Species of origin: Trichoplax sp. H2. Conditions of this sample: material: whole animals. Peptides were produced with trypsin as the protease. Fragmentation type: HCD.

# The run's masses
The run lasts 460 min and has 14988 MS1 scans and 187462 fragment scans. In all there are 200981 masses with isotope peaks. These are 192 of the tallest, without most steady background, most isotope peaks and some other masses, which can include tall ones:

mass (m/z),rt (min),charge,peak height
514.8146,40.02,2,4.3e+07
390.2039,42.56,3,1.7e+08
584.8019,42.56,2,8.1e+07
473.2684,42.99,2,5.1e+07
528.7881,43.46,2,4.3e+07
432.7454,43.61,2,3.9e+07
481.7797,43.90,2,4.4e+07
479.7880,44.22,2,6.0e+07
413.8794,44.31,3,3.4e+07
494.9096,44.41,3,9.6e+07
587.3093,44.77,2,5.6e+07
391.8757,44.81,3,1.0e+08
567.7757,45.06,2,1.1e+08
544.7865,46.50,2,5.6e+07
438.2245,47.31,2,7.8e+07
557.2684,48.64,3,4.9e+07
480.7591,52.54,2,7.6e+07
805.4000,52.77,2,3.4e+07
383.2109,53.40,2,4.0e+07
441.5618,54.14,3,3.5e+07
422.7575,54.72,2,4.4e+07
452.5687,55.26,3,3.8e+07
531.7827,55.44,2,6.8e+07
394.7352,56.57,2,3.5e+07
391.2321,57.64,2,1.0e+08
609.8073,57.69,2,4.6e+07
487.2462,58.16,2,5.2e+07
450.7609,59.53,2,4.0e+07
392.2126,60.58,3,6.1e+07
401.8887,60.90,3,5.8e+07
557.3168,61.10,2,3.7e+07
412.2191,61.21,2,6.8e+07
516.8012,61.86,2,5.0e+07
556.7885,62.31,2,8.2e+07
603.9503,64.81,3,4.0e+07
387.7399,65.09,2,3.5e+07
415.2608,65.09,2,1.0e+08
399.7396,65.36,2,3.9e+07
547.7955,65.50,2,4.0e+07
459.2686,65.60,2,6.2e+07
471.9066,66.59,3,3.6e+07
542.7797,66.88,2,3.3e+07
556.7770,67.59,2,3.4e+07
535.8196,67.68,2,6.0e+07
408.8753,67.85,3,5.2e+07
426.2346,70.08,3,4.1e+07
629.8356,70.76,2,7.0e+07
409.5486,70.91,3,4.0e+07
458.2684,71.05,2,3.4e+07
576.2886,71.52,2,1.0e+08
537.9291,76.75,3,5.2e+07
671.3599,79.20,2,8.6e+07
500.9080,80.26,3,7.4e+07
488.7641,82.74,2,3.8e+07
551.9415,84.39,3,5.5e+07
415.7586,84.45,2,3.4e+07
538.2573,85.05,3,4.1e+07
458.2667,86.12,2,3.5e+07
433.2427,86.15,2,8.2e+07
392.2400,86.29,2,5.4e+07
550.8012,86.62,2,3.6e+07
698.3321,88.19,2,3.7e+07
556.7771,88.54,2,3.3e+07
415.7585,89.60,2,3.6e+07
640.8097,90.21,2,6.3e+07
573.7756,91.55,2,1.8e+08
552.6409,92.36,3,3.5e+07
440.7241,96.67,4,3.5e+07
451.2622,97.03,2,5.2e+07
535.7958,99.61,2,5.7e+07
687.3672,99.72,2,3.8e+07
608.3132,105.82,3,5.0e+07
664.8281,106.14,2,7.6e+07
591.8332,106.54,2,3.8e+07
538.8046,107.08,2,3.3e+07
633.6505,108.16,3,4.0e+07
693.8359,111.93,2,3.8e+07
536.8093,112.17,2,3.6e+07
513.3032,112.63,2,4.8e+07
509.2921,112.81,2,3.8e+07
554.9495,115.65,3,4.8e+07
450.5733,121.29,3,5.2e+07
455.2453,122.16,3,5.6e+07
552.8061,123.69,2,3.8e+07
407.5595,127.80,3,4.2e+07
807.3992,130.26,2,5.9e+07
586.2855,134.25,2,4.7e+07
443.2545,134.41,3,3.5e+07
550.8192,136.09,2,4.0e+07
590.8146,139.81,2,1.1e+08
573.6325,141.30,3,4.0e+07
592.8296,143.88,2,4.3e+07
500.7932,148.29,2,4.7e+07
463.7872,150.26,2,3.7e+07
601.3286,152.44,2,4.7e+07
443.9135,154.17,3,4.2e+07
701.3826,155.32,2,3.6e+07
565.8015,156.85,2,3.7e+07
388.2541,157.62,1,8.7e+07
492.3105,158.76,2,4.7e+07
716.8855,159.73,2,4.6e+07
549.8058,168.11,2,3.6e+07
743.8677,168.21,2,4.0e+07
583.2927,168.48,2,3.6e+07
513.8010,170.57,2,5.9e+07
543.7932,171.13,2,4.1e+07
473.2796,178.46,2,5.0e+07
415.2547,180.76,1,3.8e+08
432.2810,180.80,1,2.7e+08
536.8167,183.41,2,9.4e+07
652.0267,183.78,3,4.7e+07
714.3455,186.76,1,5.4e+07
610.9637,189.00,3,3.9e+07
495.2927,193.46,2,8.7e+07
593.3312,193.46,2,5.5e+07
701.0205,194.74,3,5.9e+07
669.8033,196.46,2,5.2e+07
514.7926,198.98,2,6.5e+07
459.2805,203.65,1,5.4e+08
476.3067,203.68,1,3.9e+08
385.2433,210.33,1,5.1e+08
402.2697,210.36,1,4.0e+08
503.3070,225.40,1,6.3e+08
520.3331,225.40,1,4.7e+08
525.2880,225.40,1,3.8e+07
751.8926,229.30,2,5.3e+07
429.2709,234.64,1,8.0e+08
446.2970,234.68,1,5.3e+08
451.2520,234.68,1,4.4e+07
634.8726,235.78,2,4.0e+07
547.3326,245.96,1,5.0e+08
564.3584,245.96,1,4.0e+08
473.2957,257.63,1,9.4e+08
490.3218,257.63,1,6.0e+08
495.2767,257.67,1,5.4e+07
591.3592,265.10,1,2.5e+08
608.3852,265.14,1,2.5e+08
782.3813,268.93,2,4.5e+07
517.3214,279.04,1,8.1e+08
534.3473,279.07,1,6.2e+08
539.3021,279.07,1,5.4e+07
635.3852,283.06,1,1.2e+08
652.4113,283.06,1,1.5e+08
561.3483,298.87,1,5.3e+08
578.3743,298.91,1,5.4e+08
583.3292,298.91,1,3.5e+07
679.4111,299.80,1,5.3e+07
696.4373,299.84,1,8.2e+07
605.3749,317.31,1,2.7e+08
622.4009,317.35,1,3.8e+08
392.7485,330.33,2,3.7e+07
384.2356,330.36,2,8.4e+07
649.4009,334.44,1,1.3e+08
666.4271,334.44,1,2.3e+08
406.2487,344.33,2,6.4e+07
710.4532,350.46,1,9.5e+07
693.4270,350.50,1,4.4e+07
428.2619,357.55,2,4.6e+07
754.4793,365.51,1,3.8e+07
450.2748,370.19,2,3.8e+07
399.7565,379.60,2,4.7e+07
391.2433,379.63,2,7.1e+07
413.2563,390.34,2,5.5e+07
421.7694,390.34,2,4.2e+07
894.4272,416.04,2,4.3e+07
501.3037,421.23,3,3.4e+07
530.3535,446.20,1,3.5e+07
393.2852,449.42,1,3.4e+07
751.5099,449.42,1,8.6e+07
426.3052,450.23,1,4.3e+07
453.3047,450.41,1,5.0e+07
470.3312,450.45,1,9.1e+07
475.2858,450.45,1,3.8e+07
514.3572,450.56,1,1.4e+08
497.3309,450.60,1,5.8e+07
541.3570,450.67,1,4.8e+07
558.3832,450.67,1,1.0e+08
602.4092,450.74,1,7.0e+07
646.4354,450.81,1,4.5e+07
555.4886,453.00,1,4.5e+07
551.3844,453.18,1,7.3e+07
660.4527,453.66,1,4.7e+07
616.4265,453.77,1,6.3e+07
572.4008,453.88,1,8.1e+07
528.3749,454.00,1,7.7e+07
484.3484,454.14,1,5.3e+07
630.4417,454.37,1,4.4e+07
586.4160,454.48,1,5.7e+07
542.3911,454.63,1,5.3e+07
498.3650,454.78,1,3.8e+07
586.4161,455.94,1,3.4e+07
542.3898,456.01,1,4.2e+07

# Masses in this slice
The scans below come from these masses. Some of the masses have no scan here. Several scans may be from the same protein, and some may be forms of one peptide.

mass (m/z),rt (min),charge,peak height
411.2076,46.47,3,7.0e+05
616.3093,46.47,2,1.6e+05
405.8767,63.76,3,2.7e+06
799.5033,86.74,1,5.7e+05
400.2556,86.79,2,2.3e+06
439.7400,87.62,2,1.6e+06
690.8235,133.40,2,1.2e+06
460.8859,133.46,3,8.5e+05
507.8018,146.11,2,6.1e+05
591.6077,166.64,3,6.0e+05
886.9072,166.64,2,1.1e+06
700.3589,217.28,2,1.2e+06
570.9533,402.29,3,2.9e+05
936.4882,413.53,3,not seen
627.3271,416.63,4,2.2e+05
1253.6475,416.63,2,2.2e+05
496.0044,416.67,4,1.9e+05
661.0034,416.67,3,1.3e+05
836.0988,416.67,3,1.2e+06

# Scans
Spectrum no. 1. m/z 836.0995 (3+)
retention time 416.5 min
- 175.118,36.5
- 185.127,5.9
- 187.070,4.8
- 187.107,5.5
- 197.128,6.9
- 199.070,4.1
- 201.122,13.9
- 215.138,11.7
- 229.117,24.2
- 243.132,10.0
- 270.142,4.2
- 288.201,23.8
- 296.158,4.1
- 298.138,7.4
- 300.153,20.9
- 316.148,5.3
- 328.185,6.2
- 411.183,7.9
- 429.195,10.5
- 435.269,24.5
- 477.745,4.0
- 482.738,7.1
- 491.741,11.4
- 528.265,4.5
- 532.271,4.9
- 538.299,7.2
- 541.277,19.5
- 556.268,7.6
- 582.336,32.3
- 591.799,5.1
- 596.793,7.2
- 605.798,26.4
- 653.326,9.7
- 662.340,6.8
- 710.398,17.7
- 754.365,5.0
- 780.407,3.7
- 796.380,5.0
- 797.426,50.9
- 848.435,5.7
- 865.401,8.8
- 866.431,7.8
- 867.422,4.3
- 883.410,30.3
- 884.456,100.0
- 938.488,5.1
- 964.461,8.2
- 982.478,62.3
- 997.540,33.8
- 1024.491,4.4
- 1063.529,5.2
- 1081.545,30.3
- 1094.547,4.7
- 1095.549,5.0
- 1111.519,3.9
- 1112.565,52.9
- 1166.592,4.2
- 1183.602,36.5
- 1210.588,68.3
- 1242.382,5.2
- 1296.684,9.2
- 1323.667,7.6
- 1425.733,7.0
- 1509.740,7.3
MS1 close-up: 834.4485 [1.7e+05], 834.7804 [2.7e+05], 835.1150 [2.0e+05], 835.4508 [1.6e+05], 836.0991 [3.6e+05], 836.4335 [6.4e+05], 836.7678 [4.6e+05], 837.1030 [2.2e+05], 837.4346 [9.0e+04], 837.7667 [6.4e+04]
Candidates:
* SVTIHDTEVVEIADLSSQFFLR 99%
Source protein: E1 ubiquitin-activating enzyme (TRIADDRAFT_25768, B3RWM5, Trichoplax adhaerens)
Matched peaks: 175.118 y1, 185.127 internal IA, 187.070 internal AD, 187.107 b2, 197.128 internal TI-H2O, 201.122 internal VT, 215.138 internal TI, 229.117 internal EV, 243.132 internal EI, 270.142 b3-H2O, 288.201 y2, 298.138 internal DLS-H2O, 300.153 internal IAD, 316.148 internal DLS, 328.185 internal EVV, 429.195 internal EIAD, 435.269 y3, 482.738 b9-H2O^2, 491.741 b9^2, 532.271 b10-H2O^2, 538.299 b5, 541.277 b10^2, 582.336 y4, 596.793 b11-H2O^2, 605.798 b11^2, 653.326 b6, 662.340 b12^2, 710.398 y5, 754.365 b7, 780.407 y6-NH3, 797.426 y6, 865.401 b8-H2O, 883.410 b8, 884.456 y7, 964.461 b9-H2O, 982.478 b9, 997.540 y8, 1063.529 b10-H2O, 1081.545 b10, 1094.547 y9-H2O, 1095.549 y9-NH3, 1112.565 y9, 1166.592 b21^2, 1183.602 y10, 1210.588 b11, 1296.684 y11, 1323.667 b12, 1425.733 y12, 1509.740 b14

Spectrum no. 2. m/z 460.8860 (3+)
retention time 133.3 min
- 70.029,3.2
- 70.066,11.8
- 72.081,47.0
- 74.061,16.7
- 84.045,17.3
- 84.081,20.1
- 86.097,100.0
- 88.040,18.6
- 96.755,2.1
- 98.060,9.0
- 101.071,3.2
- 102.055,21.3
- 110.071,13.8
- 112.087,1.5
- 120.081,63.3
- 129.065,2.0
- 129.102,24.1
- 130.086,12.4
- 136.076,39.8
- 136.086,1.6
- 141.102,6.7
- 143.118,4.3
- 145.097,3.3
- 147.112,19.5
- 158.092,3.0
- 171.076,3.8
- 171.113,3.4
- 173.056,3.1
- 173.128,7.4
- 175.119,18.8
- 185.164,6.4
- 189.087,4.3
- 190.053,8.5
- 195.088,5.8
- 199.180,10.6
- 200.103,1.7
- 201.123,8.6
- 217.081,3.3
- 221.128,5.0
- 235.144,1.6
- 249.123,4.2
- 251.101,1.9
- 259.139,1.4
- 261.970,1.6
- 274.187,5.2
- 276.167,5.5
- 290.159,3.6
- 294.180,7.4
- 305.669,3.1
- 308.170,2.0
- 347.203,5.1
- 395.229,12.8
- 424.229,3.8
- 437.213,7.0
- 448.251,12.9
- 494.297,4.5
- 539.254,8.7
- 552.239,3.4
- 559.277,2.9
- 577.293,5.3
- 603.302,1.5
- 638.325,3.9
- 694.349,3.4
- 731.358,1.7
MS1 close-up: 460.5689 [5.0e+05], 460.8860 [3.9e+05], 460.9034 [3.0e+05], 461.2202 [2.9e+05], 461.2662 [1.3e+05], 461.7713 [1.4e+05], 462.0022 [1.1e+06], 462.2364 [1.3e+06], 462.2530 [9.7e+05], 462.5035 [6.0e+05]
Candidates:
* HGLEDGDYVTFK 99%
Source protein: E1 ubiquitin-activating enzyme (TRIADDRAFT_25768, B3RWM5, Trichoplax adhaerens)
Matched peaks: 72.081 immonium V, 74.061 y1^2, 84.045 immonium E-H2O, 84.081 immonium K-NH3, 86.097 immonium L/I, 88.040 immonium D, 102.055 immonium E, 110.071 immonium H, 120.081 immonium F, 129.102 y1-H2O, 130.086 y1-NH3, 136.076 immonium Y, 143.118 internal GL-CO, 147.112 y1, 171.113 internal GL, 173.056 internal DG, 173.128 internal VT-CO, 195.088 b2, 201.123 internal VT, 221.128 internal TF-CO, 249.123 internal TF, 290.159 b3-H2O, 294.180 y2, 308.170 b3, 395.229 y3, 437.213 b4, 494.297 y4, 552.239 b5

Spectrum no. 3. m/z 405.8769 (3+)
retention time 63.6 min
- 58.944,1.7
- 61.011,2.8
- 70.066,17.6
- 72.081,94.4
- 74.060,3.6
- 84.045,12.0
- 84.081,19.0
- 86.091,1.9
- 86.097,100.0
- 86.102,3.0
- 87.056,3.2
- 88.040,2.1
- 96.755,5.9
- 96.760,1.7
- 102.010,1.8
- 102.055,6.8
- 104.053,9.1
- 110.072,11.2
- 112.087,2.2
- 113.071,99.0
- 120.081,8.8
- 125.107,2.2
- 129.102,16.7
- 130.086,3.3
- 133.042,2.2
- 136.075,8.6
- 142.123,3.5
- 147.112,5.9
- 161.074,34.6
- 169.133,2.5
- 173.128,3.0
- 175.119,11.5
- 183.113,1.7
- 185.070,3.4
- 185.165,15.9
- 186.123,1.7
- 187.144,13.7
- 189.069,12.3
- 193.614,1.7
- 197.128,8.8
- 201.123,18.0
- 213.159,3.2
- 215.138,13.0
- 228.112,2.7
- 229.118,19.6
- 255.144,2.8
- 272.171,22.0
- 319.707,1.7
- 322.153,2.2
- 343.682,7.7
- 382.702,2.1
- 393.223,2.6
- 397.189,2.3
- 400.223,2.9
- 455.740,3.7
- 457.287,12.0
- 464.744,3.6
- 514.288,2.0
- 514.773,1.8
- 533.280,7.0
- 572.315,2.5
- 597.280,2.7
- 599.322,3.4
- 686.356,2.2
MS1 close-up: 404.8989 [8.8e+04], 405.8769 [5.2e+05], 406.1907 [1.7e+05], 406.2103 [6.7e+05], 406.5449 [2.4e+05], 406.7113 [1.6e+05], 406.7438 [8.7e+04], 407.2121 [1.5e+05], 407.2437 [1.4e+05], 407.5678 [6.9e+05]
Candidates:
* GMVELNDGKPR 99%
Source protein: E1 ubiquitin-activating enzyme (TRIADDRAFT_25768, B3RWM5, Trichoplax adhaerens)
Matched peaks: 70.066 immonium P, 72.081 immonium V, 84.045 immonium E-H2O, 84.081 immonium K-NH3, 86.097 immonium L/I, 87.056 immonium N, 88.040 immonium D, 102.055 immonium E, 104.053 immonium M, 112.087 immonium R-NH3, 161.074 a2, 175.119 y1, 186.123 internal GK, 189.069 b2, 201.123 internal VE-CO, 229.118 internal VE, 255.144 y2-NH3, 272.171 y2, 343.682 y6^2, 400.223 y7^2, 455.740 y8-H2O^2, 457.287 y4, 464.744 y8^2, 572.315 y5, 686.356 y6

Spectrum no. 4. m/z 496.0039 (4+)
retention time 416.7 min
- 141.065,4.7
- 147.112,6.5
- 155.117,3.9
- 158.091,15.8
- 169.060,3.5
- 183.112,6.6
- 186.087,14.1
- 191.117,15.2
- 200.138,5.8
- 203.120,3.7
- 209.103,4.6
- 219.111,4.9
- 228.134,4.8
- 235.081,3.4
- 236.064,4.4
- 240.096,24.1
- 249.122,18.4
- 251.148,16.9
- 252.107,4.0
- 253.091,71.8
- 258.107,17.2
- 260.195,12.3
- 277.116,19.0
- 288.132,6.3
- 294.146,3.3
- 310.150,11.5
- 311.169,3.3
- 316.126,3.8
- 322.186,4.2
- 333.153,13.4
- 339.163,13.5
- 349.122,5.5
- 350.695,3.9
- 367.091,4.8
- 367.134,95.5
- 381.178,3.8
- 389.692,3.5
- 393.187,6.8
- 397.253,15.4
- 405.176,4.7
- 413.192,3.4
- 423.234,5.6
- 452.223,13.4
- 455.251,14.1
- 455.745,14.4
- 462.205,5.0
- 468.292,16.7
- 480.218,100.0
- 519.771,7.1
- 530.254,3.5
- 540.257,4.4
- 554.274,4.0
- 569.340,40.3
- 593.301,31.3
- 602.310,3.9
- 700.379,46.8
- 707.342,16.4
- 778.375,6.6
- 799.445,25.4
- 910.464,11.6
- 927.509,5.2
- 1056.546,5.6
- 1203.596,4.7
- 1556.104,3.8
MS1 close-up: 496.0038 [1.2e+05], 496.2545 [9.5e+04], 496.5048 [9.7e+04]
Candidates:
* DHNLLNAFEQVMTAHLK 99%
Source protein: BOS complex subunit NCLN (TRIADDRAFT_22468, B3RSM7, Trichoplax adhaerens)
Matched peaks: 147.112 y1, 158.091 internal NA-CO, 186.087 internal NA, 191.117 internal AF-CO, 200.138 internal NL-CO, 209.103 internal AH, 219.111 internal AF, 228.134 internal NL, 235.081 b2-H2O, 240.096 internal EQ-H2O, 249.122 internal FE-CO, 251.148 internal HL, 252.107 internal HN, 253.091 b2, 258.107 internal EQ, 260.195 y2, 277.116 internal FE, 310.150 internal TAH, 322.186 internal AHL, 333.153 internal NAF, 349.122 b3-H2O, 350.695 y6^2, 367.134 b3, 381.178 b7-NH3^2, 389.692 b7^2, 397.253 y3, 405.176 internal FEQ, 423.234 internal TAHL, 452.223 a4, 455.251 y8-H2O^2, 455.745 y8-NH3^2, 462.205 b4-H2O, 468.292 y4, 480.218 b4, 519.771 y9-H2O^2, 569.340 y5, 593.301 b5, 602.310 y10^2, 700.379 y6, 707.342 b6, 778.375 b7, 799.445 y7, 927.509 y8, 1056.546 y9

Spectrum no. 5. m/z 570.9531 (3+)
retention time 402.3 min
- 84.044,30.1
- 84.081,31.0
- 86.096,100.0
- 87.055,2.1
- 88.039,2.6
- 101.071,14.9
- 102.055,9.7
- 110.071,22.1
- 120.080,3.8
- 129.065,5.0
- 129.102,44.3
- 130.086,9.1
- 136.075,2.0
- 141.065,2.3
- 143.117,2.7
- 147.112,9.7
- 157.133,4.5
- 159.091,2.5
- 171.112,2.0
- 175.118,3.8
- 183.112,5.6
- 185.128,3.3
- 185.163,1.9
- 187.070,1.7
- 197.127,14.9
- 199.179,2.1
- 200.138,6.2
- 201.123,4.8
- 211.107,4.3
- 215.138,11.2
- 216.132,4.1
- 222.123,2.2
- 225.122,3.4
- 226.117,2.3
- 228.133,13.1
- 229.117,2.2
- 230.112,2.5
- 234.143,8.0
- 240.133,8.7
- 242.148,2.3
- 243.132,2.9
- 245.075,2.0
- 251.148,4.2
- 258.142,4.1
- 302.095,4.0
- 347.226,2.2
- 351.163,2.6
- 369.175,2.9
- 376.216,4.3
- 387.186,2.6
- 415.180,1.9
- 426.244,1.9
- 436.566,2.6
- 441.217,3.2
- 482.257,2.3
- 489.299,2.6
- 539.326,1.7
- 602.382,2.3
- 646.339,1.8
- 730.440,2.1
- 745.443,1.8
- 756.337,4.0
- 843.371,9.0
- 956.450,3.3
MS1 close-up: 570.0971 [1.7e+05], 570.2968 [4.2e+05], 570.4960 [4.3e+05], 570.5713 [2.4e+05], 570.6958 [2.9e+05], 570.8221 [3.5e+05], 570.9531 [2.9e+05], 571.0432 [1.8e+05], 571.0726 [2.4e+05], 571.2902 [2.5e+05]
Candidates:
* INLGEDLLSWEHER 90%
Source protein: BOS complex subunit NCLN (TRIADDRAFT_22468, B3RSM7, Trichoplax adhaerens)
Matched peaks: 84.044 immonium E-H2O, 86.096 immonium L/I, 87.055 immonium N, 88.039 immonium D, 102.055 immonium E, 110.071 immonium H, 159.091 immonium W, 175.118 y1, 200.138 a2, 211.107 b2-NH3, 228.133 b2, 302.095 internal GED, 415.180 internal LGED, 441.217 y3, 756.337 y5, 843.371 y6, 956.450 y7

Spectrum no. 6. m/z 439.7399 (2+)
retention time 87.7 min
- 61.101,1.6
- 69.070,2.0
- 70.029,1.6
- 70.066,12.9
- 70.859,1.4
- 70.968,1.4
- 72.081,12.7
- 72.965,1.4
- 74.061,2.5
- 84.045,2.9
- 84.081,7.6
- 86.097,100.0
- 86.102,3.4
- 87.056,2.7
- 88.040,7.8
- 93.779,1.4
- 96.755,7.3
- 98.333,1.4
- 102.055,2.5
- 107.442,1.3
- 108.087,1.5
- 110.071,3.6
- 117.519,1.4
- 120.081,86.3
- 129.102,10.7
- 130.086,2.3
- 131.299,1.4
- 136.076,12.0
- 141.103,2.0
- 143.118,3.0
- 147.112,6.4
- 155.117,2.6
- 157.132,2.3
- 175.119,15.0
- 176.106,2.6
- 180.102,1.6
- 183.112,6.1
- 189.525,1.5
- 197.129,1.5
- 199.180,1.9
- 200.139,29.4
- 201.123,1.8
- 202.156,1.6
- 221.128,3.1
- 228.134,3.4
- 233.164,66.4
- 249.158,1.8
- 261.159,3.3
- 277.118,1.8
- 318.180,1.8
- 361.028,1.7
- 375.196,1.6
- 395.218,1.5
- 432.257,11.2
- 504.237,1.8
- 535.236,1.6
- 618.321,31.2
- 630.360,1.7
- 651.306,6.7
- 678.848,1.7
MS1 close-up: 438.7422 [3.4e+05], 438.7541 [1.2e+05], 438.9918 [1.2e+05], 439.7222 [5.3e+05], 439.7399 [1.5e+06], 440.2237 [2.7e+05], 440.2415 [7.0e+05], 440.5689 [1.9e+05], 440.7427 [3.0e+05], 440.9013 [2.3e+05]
Candidates: no peptide assigned

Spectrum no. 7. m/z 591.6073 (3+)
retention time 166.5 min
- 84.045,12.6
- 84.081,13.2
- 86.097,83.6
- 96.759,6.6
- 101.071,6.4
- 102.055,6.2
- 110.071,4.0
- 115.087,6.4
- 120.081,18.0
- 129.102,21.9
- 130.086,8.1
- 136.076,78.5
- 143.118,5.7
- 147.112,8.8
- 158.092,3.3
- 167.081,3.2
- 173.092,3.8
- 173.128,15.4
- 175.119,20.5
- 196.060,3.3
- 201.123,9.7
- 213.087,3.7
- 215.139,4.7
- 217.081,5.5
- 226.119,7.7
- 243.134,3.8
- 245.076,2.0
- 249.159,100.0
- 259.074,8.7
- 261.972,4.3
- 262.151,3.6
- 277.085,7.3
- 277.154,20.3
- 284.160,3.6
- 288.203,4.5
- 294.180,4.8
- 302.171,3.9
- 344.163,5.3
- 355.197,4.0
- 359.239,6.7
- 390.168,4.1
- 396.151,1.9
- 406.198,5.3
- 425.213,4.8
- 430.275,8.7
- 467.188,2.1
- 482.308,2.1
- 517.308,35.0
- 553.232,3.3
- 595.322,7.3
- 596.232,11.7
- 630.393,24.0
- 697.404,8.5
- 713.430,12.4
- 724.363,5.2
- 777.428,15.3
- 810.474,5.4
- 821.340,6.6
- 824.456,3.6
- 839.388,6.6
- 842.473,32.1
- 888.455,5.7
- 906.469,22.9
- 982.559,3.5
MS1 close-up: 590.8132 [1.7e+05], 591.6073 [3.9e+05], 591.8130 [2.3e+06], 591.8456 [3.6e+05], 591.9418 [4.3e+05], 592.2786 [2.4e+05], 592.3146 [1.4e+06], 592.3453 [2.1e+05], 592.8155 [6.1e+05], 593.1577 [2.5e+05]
Candidates:
* [Acetyl]-TDHAEPQIDEGLYSR 99%
Source protein: E1 ubiquitin-activating enzyme (TRIADDRAFT_25768, B3RWM5, Trichoplax adhaerens)
Matched peaks: 84.045 immonium E-H2O, 86.097 immonium L/I, 101.071 immonium Q, 102.055 immonium E, 110.071 immonium H, 136.076 immonium Y, 158.092 y1-NH3, 175.119 y1, 262.151 y2, 396.151 b3, 425.213 y3, 467.188 b4, 595.322 y5, 596.232 b5, 724.363 y6, 821.340 b7, 839.388 y7
Probably co-isolated: YIEM[Oxidation]ISAAIR, 2+, precursor 591.81. Ions: 277.154 b2, 288.203 y2, 359.239 y3, 406.198 b3, 430.275 y4, 517.308 y5, 553.232 b4, 630.393 y6, 777.428 y7, 906.469 y8

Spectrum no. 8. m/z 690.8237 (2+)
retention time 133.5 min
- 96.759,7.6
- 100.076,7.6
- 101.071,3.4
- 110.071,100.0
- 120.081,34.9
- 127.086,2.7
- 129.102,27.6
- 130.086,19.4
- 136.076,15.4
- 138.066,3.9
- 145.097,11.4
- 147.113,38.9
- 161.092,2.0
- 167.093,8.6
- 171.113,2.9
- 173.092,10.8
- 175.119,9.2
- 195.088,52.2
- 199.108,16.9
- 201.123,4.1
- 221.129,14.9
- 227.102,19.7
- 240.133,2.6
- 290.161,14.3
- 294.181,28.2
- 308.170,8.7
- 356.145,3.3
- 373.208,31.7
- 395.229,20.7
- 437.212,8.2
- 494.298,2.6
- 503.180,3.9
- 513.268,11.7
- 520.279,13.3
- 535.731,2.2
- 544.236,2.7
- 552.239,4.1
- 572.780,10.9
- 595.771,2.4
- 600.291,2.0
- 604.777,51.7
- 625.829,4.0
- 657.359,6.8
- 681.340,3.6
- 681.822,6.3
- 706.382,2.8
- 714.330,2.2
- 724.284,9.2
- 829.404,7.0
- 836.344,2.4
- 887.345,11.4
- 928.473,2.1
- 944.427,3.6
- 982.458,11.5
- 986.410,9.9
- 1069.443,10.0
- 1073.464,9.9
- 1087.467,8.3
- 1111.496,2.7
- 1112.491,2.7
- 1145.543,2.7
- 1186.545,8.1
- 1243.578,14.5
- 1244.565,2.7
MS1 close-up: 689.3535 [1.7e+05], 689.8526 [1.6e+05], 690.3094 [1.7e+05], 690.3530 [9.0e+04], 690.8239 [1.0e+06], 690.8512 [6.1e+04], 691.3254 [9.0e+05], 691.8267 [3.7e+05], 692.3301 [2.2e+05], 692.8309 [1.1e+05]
The same neutral mass as scan 2, in a different charge state and at about the same time. Shared peaks include scan 2's b2, b3, b4, b5, y1, y2, y3 and y4.
Candidates:
* HGLEDGDYVTFK 99%
Source protein: E1 ubiquitin-activating enzyme (TRIADDRAFT_25768, B3RWM5, Trichoplax adhaerens)
Matched peaks: 110.071 immonium H, 120.081 immonium F, 129.102 y1-H2O, 130.086 y1-NH3, 136.076 immonium Y, 147.113 y1, 167.093 a2, 171.113 internal GL, 195.088 b2, 201.123 internal VT, 290.161 b3-H2O, 294.181 y2, 308.170 b3, 395.229 y3, 437.212 b4, 494.298 y4, 544.236 b10^2, 552.239 b5, 657.359 y5, 681.822 p-H2O^2, 724.284 b7, 829.404 y7, 887.345 b8, 944.427 y8, 986.410 b9, 1069.443 b10-H2O, 1073.464 y9, 1087.467 b10, 1186.545 y10, 1243.578 y11

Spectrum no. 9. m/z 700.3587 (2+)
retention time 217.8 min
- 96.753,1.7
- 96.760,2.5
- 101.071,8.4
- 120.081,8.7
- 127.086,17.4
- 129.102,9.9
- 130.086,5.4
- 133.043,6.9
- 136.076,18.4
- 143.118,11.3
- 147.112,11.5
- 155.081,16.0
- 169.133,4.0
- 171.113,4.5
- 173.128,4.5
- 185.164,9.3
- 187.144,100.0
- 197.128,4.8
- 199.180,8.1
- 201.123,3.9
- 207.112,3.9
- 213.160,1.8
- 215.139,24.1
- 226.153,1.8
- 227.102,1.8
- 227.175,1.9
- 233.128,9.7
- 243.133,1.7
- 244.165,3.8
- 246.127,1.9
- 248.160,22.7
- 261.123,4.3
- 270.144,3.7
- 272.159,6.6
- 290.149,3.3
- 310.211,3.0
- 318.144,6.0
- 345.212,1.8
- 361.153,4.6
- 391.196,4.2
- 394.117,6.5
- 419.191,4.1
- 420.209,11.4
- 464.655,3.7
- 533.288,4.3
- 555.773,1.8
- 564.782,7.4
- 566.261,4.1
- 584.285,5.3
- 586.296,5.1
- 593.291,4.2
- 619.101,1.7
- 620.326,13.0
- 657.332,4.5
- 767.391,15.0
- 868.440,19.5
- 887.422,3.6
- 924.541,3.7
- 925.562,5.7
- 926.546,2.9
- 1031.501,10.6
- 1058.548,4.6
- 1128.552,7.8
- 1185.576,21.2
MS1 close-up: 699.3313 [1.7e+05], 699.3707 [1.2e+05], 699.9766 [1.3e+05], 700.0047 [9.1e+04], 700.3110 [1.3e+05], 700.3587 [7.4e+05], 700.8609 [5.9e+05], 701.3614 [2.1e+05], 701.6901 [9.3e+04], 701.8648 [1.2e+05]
Candidates:
* TLGPYTFSIGDTK 99%
Source protein: E1 ubiquitin-activating enzyme (TRIADDRAFT_25768, B3RWM5, Trichoplax adhaerens)
Matched peaks: 120.081 immonium F, 127.086 internal GP-CO, 129.102 y1-H2O, 130.086 y1-NH3, 136.076 immonium Y, 143.118 internal LG-CO, 147.112 y1, 155.081 internal GP, 171.113 internal LG, 173.128 internal SI-CO, 187.144 a2, 197.128 b2-H2O, 201.123 internal SI, 215.139 b2, 233.128 internal PY-CO, 244.165 a3, 248.160 y2, 261.123 internal PY, 272.159 b3, 318.144 internal GPY, 419.191 internal GPYT, 420.209 y4, 533.288 y5, 555.773 y10-H2O^2, 564.782 y10^2, 584.285 y11-H2O^2, 593.291 y11^2, 620.326 y6, 767.391 y7, 868.440 y8, 1031.501 y9, 1128.552 y10, 1185.576 y11

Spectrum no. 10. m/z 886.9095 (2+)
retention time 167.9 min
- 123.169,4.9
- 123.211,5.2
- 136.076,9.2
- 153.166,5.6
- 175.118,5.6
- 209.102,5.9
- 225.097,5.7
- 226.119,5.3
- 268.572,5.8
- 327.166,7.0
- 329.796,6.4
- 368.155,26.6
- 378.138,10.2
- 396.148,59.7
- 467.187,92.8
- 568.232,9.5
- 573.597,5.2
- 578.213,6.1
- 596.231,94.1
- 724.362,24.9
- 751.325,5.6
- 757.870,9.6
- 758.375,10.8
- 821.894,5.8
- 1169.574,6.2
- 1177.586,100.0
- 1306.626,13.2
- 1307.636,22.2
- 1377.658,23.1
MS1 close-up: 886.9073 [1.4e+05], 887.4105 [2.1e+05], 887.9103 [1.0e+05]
Same neutral mass as scan 7, at another charge. Recurring here: that scan's b3, b4, b5, y1 and y6.
Candidates:
* [Acetyl]-TDHAEPQIDEGLYSR 90%
Source protein: E1 ubiquitin-activating enzyme (TRIADDRAFT_25768, B3RWM5, Trichoplax adhaerens)
Matched peaks: 136.076 immonium Y, 175.118 y1, 209.102 internal HA, 226.119 internal PQ, 368.155 a3, 378.138 b3-H2O, 396.148 b3, 467.187 b4, 568.232 a5, 578.213 b5-H2O, 596.231 b5, 724.362 y6, 757.870 y13^2, 758.375 y13^2 M+1, 1177.586 y10, 1306.626 y11, 1377.658 y12

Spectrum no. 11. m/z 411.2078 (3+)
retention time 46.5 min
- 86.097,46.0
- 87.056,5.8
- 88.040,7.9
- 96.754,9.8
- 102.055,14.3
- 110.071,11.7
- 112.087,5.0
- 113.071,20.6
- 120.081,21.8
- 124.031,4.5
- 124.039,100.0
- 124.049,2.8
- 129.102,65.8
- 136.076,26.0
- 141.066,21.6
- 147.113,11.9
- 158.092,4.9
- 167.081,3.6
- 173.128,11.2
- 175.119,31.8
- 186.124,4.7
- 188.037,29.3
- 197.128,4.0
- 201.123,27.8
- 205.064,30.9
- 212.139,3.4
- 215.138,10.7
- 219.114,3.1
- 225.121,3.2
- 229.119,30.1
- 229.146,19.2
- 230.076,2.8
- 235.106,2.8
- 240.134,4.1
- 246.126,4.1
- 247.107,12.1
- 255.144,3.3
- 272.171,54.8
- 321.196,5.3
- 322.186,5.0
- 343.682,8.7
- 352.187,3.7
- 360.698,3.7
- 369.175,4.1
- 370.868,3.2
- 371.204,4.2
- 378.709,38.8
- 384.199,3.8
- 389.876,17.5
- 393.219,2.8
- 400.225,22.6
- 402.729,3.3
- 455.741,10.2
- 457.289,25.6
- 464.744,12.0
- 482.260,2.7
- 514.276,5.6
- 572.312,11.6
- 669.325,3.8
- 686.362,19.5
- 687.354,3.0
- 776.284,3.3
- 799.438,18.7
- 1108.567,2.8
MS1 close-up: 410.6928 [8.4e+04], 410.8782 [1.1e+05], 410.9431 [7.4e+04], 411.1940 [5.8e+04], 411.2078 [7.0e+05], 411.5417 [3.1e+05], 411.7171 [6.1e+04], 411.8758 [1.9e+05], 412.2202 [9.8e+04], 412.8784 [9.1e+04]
Against scan 3, this peptide measures about 15.99 Da heavier. The peaks in common include scan 3's y1, y2, y4, y5, y6, y6^2, y7^2 and y8^2. Moved by the same mass: scan 3's b2 to 205.064.
Candidates:
* GM[Oxidation]VELNDGKPR 99%
Source protein: E1 ubiquitin-activating enzyme (TRIADDRAFT_25768, B3RWM5, Trichoplax adhaerens)
Matched peaks: 86.097 immonium L/I, 87.056 immonium N, 88.040 immonium D, 102.055 immonium E, 112.087 immonium R-NH3, 141.066 b2-CH4SO, 158.092 y1-NH3, 175.119 y1, 205.064 b2, 229.146 y4^2, 240.134 b3-CH4SO, 255.144 y2-NH3, 272.171 y2, 343.682 y6^2, 369.175 b4-CH4SO, 389.876 p-CH4SO^3, 400.225 y7^2, 455.741 y8-H2O^2, 457.289 y4, 464.744 y8^2, 482.260 b5-CH4SO, 514.276 y9^2, 572.312 y5, 669.325 y6-NH3, 686.362 y6, 799.438 y7

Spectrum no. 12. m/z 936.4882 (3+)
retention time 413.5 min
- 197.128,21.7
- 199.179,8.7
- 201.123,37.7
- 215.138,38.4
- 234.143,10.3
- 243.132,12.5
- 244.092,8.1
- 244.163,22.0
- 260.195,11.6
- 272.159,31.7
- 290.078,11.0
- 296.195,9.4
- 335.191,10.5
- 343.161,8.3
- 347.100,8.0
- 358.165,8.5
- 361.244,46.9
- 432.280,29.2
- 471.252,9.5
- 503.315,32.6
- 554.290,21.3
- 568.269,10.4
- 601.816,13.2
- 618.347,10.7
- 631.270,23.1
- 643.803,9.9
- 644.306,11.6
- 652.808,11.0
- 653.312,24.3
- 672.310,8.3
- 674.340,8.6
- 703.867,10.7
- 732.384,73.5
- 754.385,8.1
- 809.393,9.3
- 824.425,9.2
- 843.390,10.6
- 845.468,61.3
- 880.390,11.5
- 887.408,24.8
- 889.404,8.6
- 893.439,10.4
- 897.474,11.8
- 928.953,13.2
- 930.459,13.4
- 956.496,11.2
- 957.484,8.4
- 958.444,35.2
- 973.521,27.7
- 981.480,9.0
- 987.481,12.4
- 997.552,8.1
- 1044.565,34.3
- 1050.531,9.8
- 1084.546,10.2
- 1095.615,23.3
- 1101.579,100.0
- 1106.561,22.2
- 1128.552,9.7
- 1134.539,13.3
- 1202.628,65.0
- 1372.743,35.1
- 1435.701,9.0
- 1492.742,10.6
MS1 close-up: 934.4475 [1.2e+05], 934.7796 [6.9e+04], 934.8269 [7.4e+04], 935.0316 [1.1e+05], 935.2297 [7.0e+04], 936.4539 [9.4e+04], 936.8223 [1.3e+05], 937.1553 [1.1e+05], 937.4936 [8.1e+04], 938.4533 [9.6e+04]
Candidates:
* VTDEWKDLFSTIGLTGAQLNDAATLK 99%
Source protein: WH1 domain-containing protein (TRIADDRAFT_54962, B3RTH0, Trichoplax adhaerens)
Matched peaks: 197.128 internal TI-H2O, 201.123 b2, 215.138 internal TI, 260.195 y2, 272.159 internal TIG, 343.161 internal LND, 361.244 y3, 432.280 y4, 503.315 y5, 601.816 y12^2, 618.347 y6, 631.270 b5, 652.808 b11-H2O^2, 732.384 y7, 845.468 y8, 956.496 y9-NH3, 973.521 y9, 987.481 b8, 1044.565 y10, 1084.546 y11-NH3, 1101.579 y11, 1134.539 b9, 1202.628 y12, 1372.743 y14, 1435.701 b12, 1492.742 b13

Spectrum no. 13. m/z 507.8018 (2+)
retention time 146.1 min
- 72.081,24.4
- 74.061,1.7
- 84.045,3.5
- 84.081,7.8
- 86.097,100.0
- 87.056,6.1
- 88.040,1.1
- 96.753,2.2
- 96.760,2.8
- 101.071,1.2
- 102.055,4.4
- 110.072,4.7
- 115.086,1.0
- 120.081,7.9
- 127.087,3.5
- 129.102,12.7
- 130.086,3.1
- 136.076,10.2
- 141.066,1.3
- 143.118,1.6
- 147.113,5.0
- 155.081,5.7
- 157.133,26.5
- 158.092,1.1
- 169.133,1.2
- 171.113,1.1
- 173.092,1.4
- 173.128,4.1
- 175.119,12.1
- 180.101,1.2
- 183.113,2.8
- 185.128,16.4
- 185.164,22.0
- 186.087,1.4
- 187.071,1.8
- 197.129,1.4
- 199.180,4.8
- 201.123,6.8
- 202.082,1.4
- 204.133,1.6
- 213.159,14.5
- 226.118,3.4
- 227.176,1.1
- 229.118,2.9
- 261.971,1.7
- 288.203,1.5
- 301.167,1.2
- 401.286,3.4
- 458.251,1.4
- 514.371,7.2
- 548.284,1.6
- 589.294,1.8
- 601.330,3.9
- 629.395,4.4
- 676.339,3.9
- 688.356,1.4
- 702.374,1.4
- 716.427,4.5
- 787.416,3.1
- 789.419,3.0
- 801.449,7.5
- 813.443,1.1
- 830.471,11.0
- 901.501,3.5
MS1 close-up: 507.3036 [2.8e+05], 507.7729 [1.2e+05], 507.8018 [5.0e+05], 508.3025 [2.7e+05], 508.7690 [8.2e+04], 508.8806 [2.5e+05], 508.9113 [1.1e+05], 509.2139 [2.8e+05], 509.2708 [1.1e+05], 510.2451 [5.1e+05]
Candidates:
* LANSDLILR 99%
Source protein: BOS complex subunit NCLN (TRIADDRAFT_22468, B3RSM7, Trichoplax adhaerens)
Matched peaks: 86.097 immonium L/I, 87.056 immonium N, 88.040 immonium D, 157.133 a2, 158.092 y1-NH3, 175.119 y1, 185.128 b2, 186.087 internal AN, 199.180 internal LI-CO, 201.123 internal DL-CO, 202.082 internal NS, 227.176 internal LI, 229.118 internal DL, 288.203 y2, 401.286 y3, 514.371 y4, 629.395 y5, 716.427 y6, 813.443 y7-NH3, 830.471 y7, 901.501 y8

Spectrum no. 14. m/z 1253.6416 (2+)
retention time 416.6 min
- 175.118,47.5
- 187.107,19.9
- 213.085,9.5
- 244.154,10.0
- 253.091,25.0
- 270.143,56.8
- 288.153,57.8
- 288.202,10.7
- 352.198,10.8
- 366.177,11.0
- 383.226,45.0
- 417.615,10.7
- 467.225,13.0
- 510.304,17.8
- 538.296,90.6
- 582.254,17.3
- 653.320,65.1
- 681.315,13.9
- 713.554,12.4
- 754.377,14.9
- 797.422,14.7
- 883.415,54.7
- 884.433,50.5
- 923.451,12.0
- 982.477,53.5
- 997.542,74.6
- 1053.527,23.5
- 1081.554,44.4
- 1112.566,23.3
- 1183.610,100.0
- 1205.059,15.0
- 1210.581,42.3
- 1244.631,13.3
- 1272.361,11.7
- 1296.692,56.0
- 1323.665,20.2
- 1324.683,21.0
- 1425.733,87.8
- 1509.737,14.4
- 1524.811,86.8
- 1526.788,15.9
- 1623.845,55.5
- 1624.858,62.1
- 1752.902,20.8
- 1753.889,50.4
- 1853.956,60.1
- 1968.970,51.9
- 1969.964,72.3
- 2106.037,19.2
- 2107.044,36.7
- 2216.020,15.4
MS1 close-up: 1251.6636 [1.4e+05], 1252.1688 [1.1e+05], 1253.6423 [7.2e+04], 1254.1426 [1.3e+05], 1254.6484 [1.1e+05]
Same neutral mass as scan 1, in a different charge state and at about the same time. The peaks in common include scan 1's y1, y2, y6, y8, y9, y10, y11 and y12.
Candidates:
* SVTIHDTEVVEIADLSSQFFLR 99%
Source protein: E1 ubiquitin-activating enzyme (TRIADDRAFT_25768, B3RWM5, Trichoplax adhaerens)
Matched peaks: 175.118 y1, 187.107 b2, 253.091 internal HD, 270.143 b3-H2O, 288.153 b3, 288.202 y2, 352.198 internal TIH, 366.177 internal IHD, 383.226 b4-H2O, 467.225 internal TIHD, 510.304 a5, 538.296 b5, 653.320 b6, 754.377 b7, 797.422 y6, 883.415 b8, 982.477 b9, 997.542 y8, 1053.527 y18^2, 1081.554 b10, 1112.566 y9, 1183.610 y10, 1210.581 b11, 1244.631 p-H2O^2, 1296.692 y11, 1323.665 b12, 1425.733 y12, 1509.737 b14, 1524.811 y13, 1623.845 y14, 1624.858 y14 M+1, 1752.902 y15, 1853.956 y16, 1968.970 y17, 1969.964 y17 M+1, 2106.037 y18, 2107.044 y18 M+1

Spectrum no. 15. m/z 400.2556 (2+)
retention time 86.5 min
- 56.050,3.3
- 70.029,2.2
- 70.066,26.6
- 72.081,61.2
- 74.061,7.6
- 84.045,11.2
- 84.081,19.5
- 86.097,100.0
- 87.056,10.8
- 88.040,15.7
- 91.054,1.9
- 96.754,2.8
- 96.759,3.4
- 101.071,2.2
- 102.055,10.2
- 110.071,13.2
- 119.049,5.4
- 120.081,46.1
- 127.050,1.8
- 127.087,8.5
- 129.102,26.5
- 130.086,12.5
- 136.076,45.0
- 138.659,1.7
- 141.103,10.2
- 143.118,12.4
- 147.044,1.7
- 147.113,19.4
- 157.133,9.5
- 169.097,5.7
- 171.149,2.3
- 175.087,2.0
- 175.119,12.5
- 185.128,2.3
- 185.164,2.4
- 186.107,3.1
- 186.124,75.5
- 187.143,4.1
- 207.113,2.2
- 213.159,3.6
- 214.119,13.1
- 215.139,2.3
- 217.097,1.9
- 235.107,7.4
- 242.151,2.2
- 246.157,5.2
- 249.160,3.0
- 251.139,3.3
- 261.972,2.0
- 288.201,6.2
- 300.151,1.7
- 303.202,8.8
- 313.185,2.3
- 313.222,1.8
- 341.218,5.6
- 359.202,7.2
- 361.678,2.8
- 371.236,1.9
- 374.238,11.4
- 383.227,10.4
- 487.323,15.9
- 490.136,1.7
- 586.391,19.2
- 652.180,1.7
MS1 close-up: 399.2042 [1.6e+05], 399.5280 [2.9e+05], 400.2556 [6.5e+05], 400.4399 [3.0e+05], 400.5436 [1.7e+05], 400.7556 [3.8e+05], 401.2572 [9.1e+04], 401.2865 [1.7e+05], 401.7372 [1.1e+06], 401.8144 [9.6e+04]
Candidates:
* NVVLAGVK 98%
Source protein: E1 ubiquitin-activating enzyme (TRIADDRAFT_25768, B3RWM5, Trichoplax adhaerens)
Matched peaks: 72.081 immonium V, 84.081 immonium K-NH3, 86.097 immonium L/I, 87.056 a1, 129.102 y1-H2O, 130.086 y1-NH3, 147.113 y1, 157.133 internal LA-CO, 185.128 internal LA, 185.164 internal VL-CO, 186.124 a2, 213.159 internal VL, 214.119 b2, 242.151 internal LAG, 303.202 y3, 313.185 b3, 341.218 internal VLAG, 374.238 y4, 487.323 y5, 586.391 y6

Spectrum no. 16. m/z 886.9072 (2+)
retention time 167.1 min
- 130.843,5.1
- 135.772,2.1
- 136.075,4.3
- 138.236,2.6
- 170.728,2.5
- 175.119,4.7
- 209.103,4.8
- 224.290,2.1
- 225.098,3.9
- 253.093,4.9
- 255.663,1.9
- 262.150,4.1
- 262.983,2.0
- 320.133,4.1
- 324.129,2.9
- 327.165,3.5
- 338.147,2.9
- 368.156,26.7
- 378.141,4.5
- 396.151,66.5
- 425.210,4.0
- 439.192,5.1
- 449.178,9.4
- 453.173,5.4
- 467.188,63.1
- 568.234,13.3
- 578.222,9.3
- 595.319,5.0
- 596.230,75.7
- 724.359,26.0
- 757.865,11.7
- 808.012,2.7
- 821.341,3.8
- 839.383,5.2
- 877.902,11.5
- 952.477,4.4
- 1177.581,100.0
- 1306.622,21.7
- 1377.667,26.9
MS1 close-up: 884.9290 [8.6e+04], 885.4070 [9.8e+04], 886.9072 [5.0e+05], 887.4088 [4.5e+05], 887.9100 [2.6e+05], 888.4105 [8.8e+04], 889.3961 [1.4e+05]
Same neutral mass as scan 7, in a different charge state. Recurring here: scan 7's b5, b7, y1, y2, y3, y5, y6 and y7.
Candidates:
* [Acetyl]-TDHAEPQIDEGLYSR 99%
Source protein: E1 ubiquitin-activating enzyme (TRIADDRAFT_25768, B3RWM5, Trichoplax adhaerens)
Matched peaks: 136.075 immonium Y, 175.119 y1, 209.103 internal HA, 225.098 internal DH-CO, 253.093 internal DH, 262.150 y2, 320.133 internal HAE-H2O, 324.129 internal DHA, 338.147 internal HAE, 368.156 a3, 378.141 b3-H2O, 396.151 b3, 425.210 y3, 439.192 a4, 449.178 b4-H2O, 453.173 internal DHAE, 467.188 b4, 568.234 a5, 578.222 b5-H2O, 595.319 y5, 596.230 b5, 724.359 y6, 757.865 y13^2, 821.341 b7, 839.383 y7, 877.902 p-H2O^2, 952.477 y8, 1177.581 y10, 1306.622 y11, 1377.667 y12

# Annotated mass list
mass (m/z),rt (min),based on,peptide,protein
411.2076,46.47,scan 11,GM[Oxidation]VELNDGKPR,E1 ubiquitin-activating enzyme (B3RWM5)
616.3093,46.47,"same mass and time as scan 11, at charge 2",GM[Oxidation]VELNDGKPR,E1 ubiquitin-activating enzyme (B3RWM5)
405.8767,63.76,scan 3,GMVELNDGKPR,E1 ubiquitin-activating enzyme (B3RWM5)
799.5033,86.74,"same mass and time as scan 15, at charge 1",NVVLAGVK,E1 ubiquitin-activating enzyme (B3RWM5)
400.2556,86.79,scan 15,NVVLAGVK,E1 ubiquitin-activating enzyme (B3RWM5)
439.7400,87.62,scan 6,unassigned,-
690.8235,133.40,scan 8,HGLEDGDYVTFK,E1 ubiquitin-activating enzyme (B3RWM5)
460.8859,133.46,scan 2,HGLEDGDYVTFK,E1 ubiquitin-activating enzyme (B3RWM5)
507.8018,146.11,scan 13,LANSDLILR,BOS complex subunit NCLN (B3RSM7)
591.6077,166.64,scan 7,[Acetyl]-TDHAEPQIDEGLYSR,E1 ubiquitin-activating enzyme (B3RWM5)
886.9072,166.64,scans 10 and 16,[Acetyl]-TDHAEPQIDEGLYSR,E1 ubiquitin-activating enzyme (B3RWM5)
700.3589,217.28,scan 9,TLGPYTFSIGDTK,E1 ubiquitin-activating enzyme (B3RWM5)
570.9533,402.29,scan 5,INLGEDLLSWEHER,BOS complex subunit NCLN (B3RSM7)
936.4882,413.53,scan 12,VTDEWKDLFSTIGLTGAQLNDAATLK,WH1 domain-containing protein (B3RTH0)
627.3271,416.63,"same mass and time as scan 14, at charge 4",SVTIHDTEVVEIADLSSQFFLR,E1 ubiquitin-activating enzyme (B3RWM5)
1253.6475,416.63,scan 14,SVTIHDTEVVEIADLSSQFFLR,E1 ubiquitin-activating enzyme (B3RWM5)
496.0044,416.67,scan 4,DHNLLNAFEQVMTAHLK,BOS complex subunit NCLN (B3RSM7)
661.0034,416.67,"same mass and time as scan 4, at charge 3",DHNLLNAFEQVMTAHLK,BOS complex subunit NCLN (B3RSM7)
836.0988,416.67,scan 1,SVTIHDTEVVEIADLSSQFFLR,E1 ubiquitin-activating enzyme (B3RWM5)

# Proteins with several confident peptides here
- Scans 1, 2, 3, 7, 8, 9, 10, 11, 14, 15 and 16: 6 peptides of E1 ubiquitin-activating enzyme (TRIADDRAFT_25768, B3RWM5, Trichoplax adhaerens). These scans cover residues 2-16, 49-78, 199-210, 214-224 and 228-240 of its 1016 residues.
- Scans 4, 5 and 13: 3 peptides of BOS complex subunit NCLN (TRIADDRAFT_22468, B3RSM7, Trichoplax adhaerens). These scans cover residues 58-66, 342-355 and 440-456 of its 522 residues.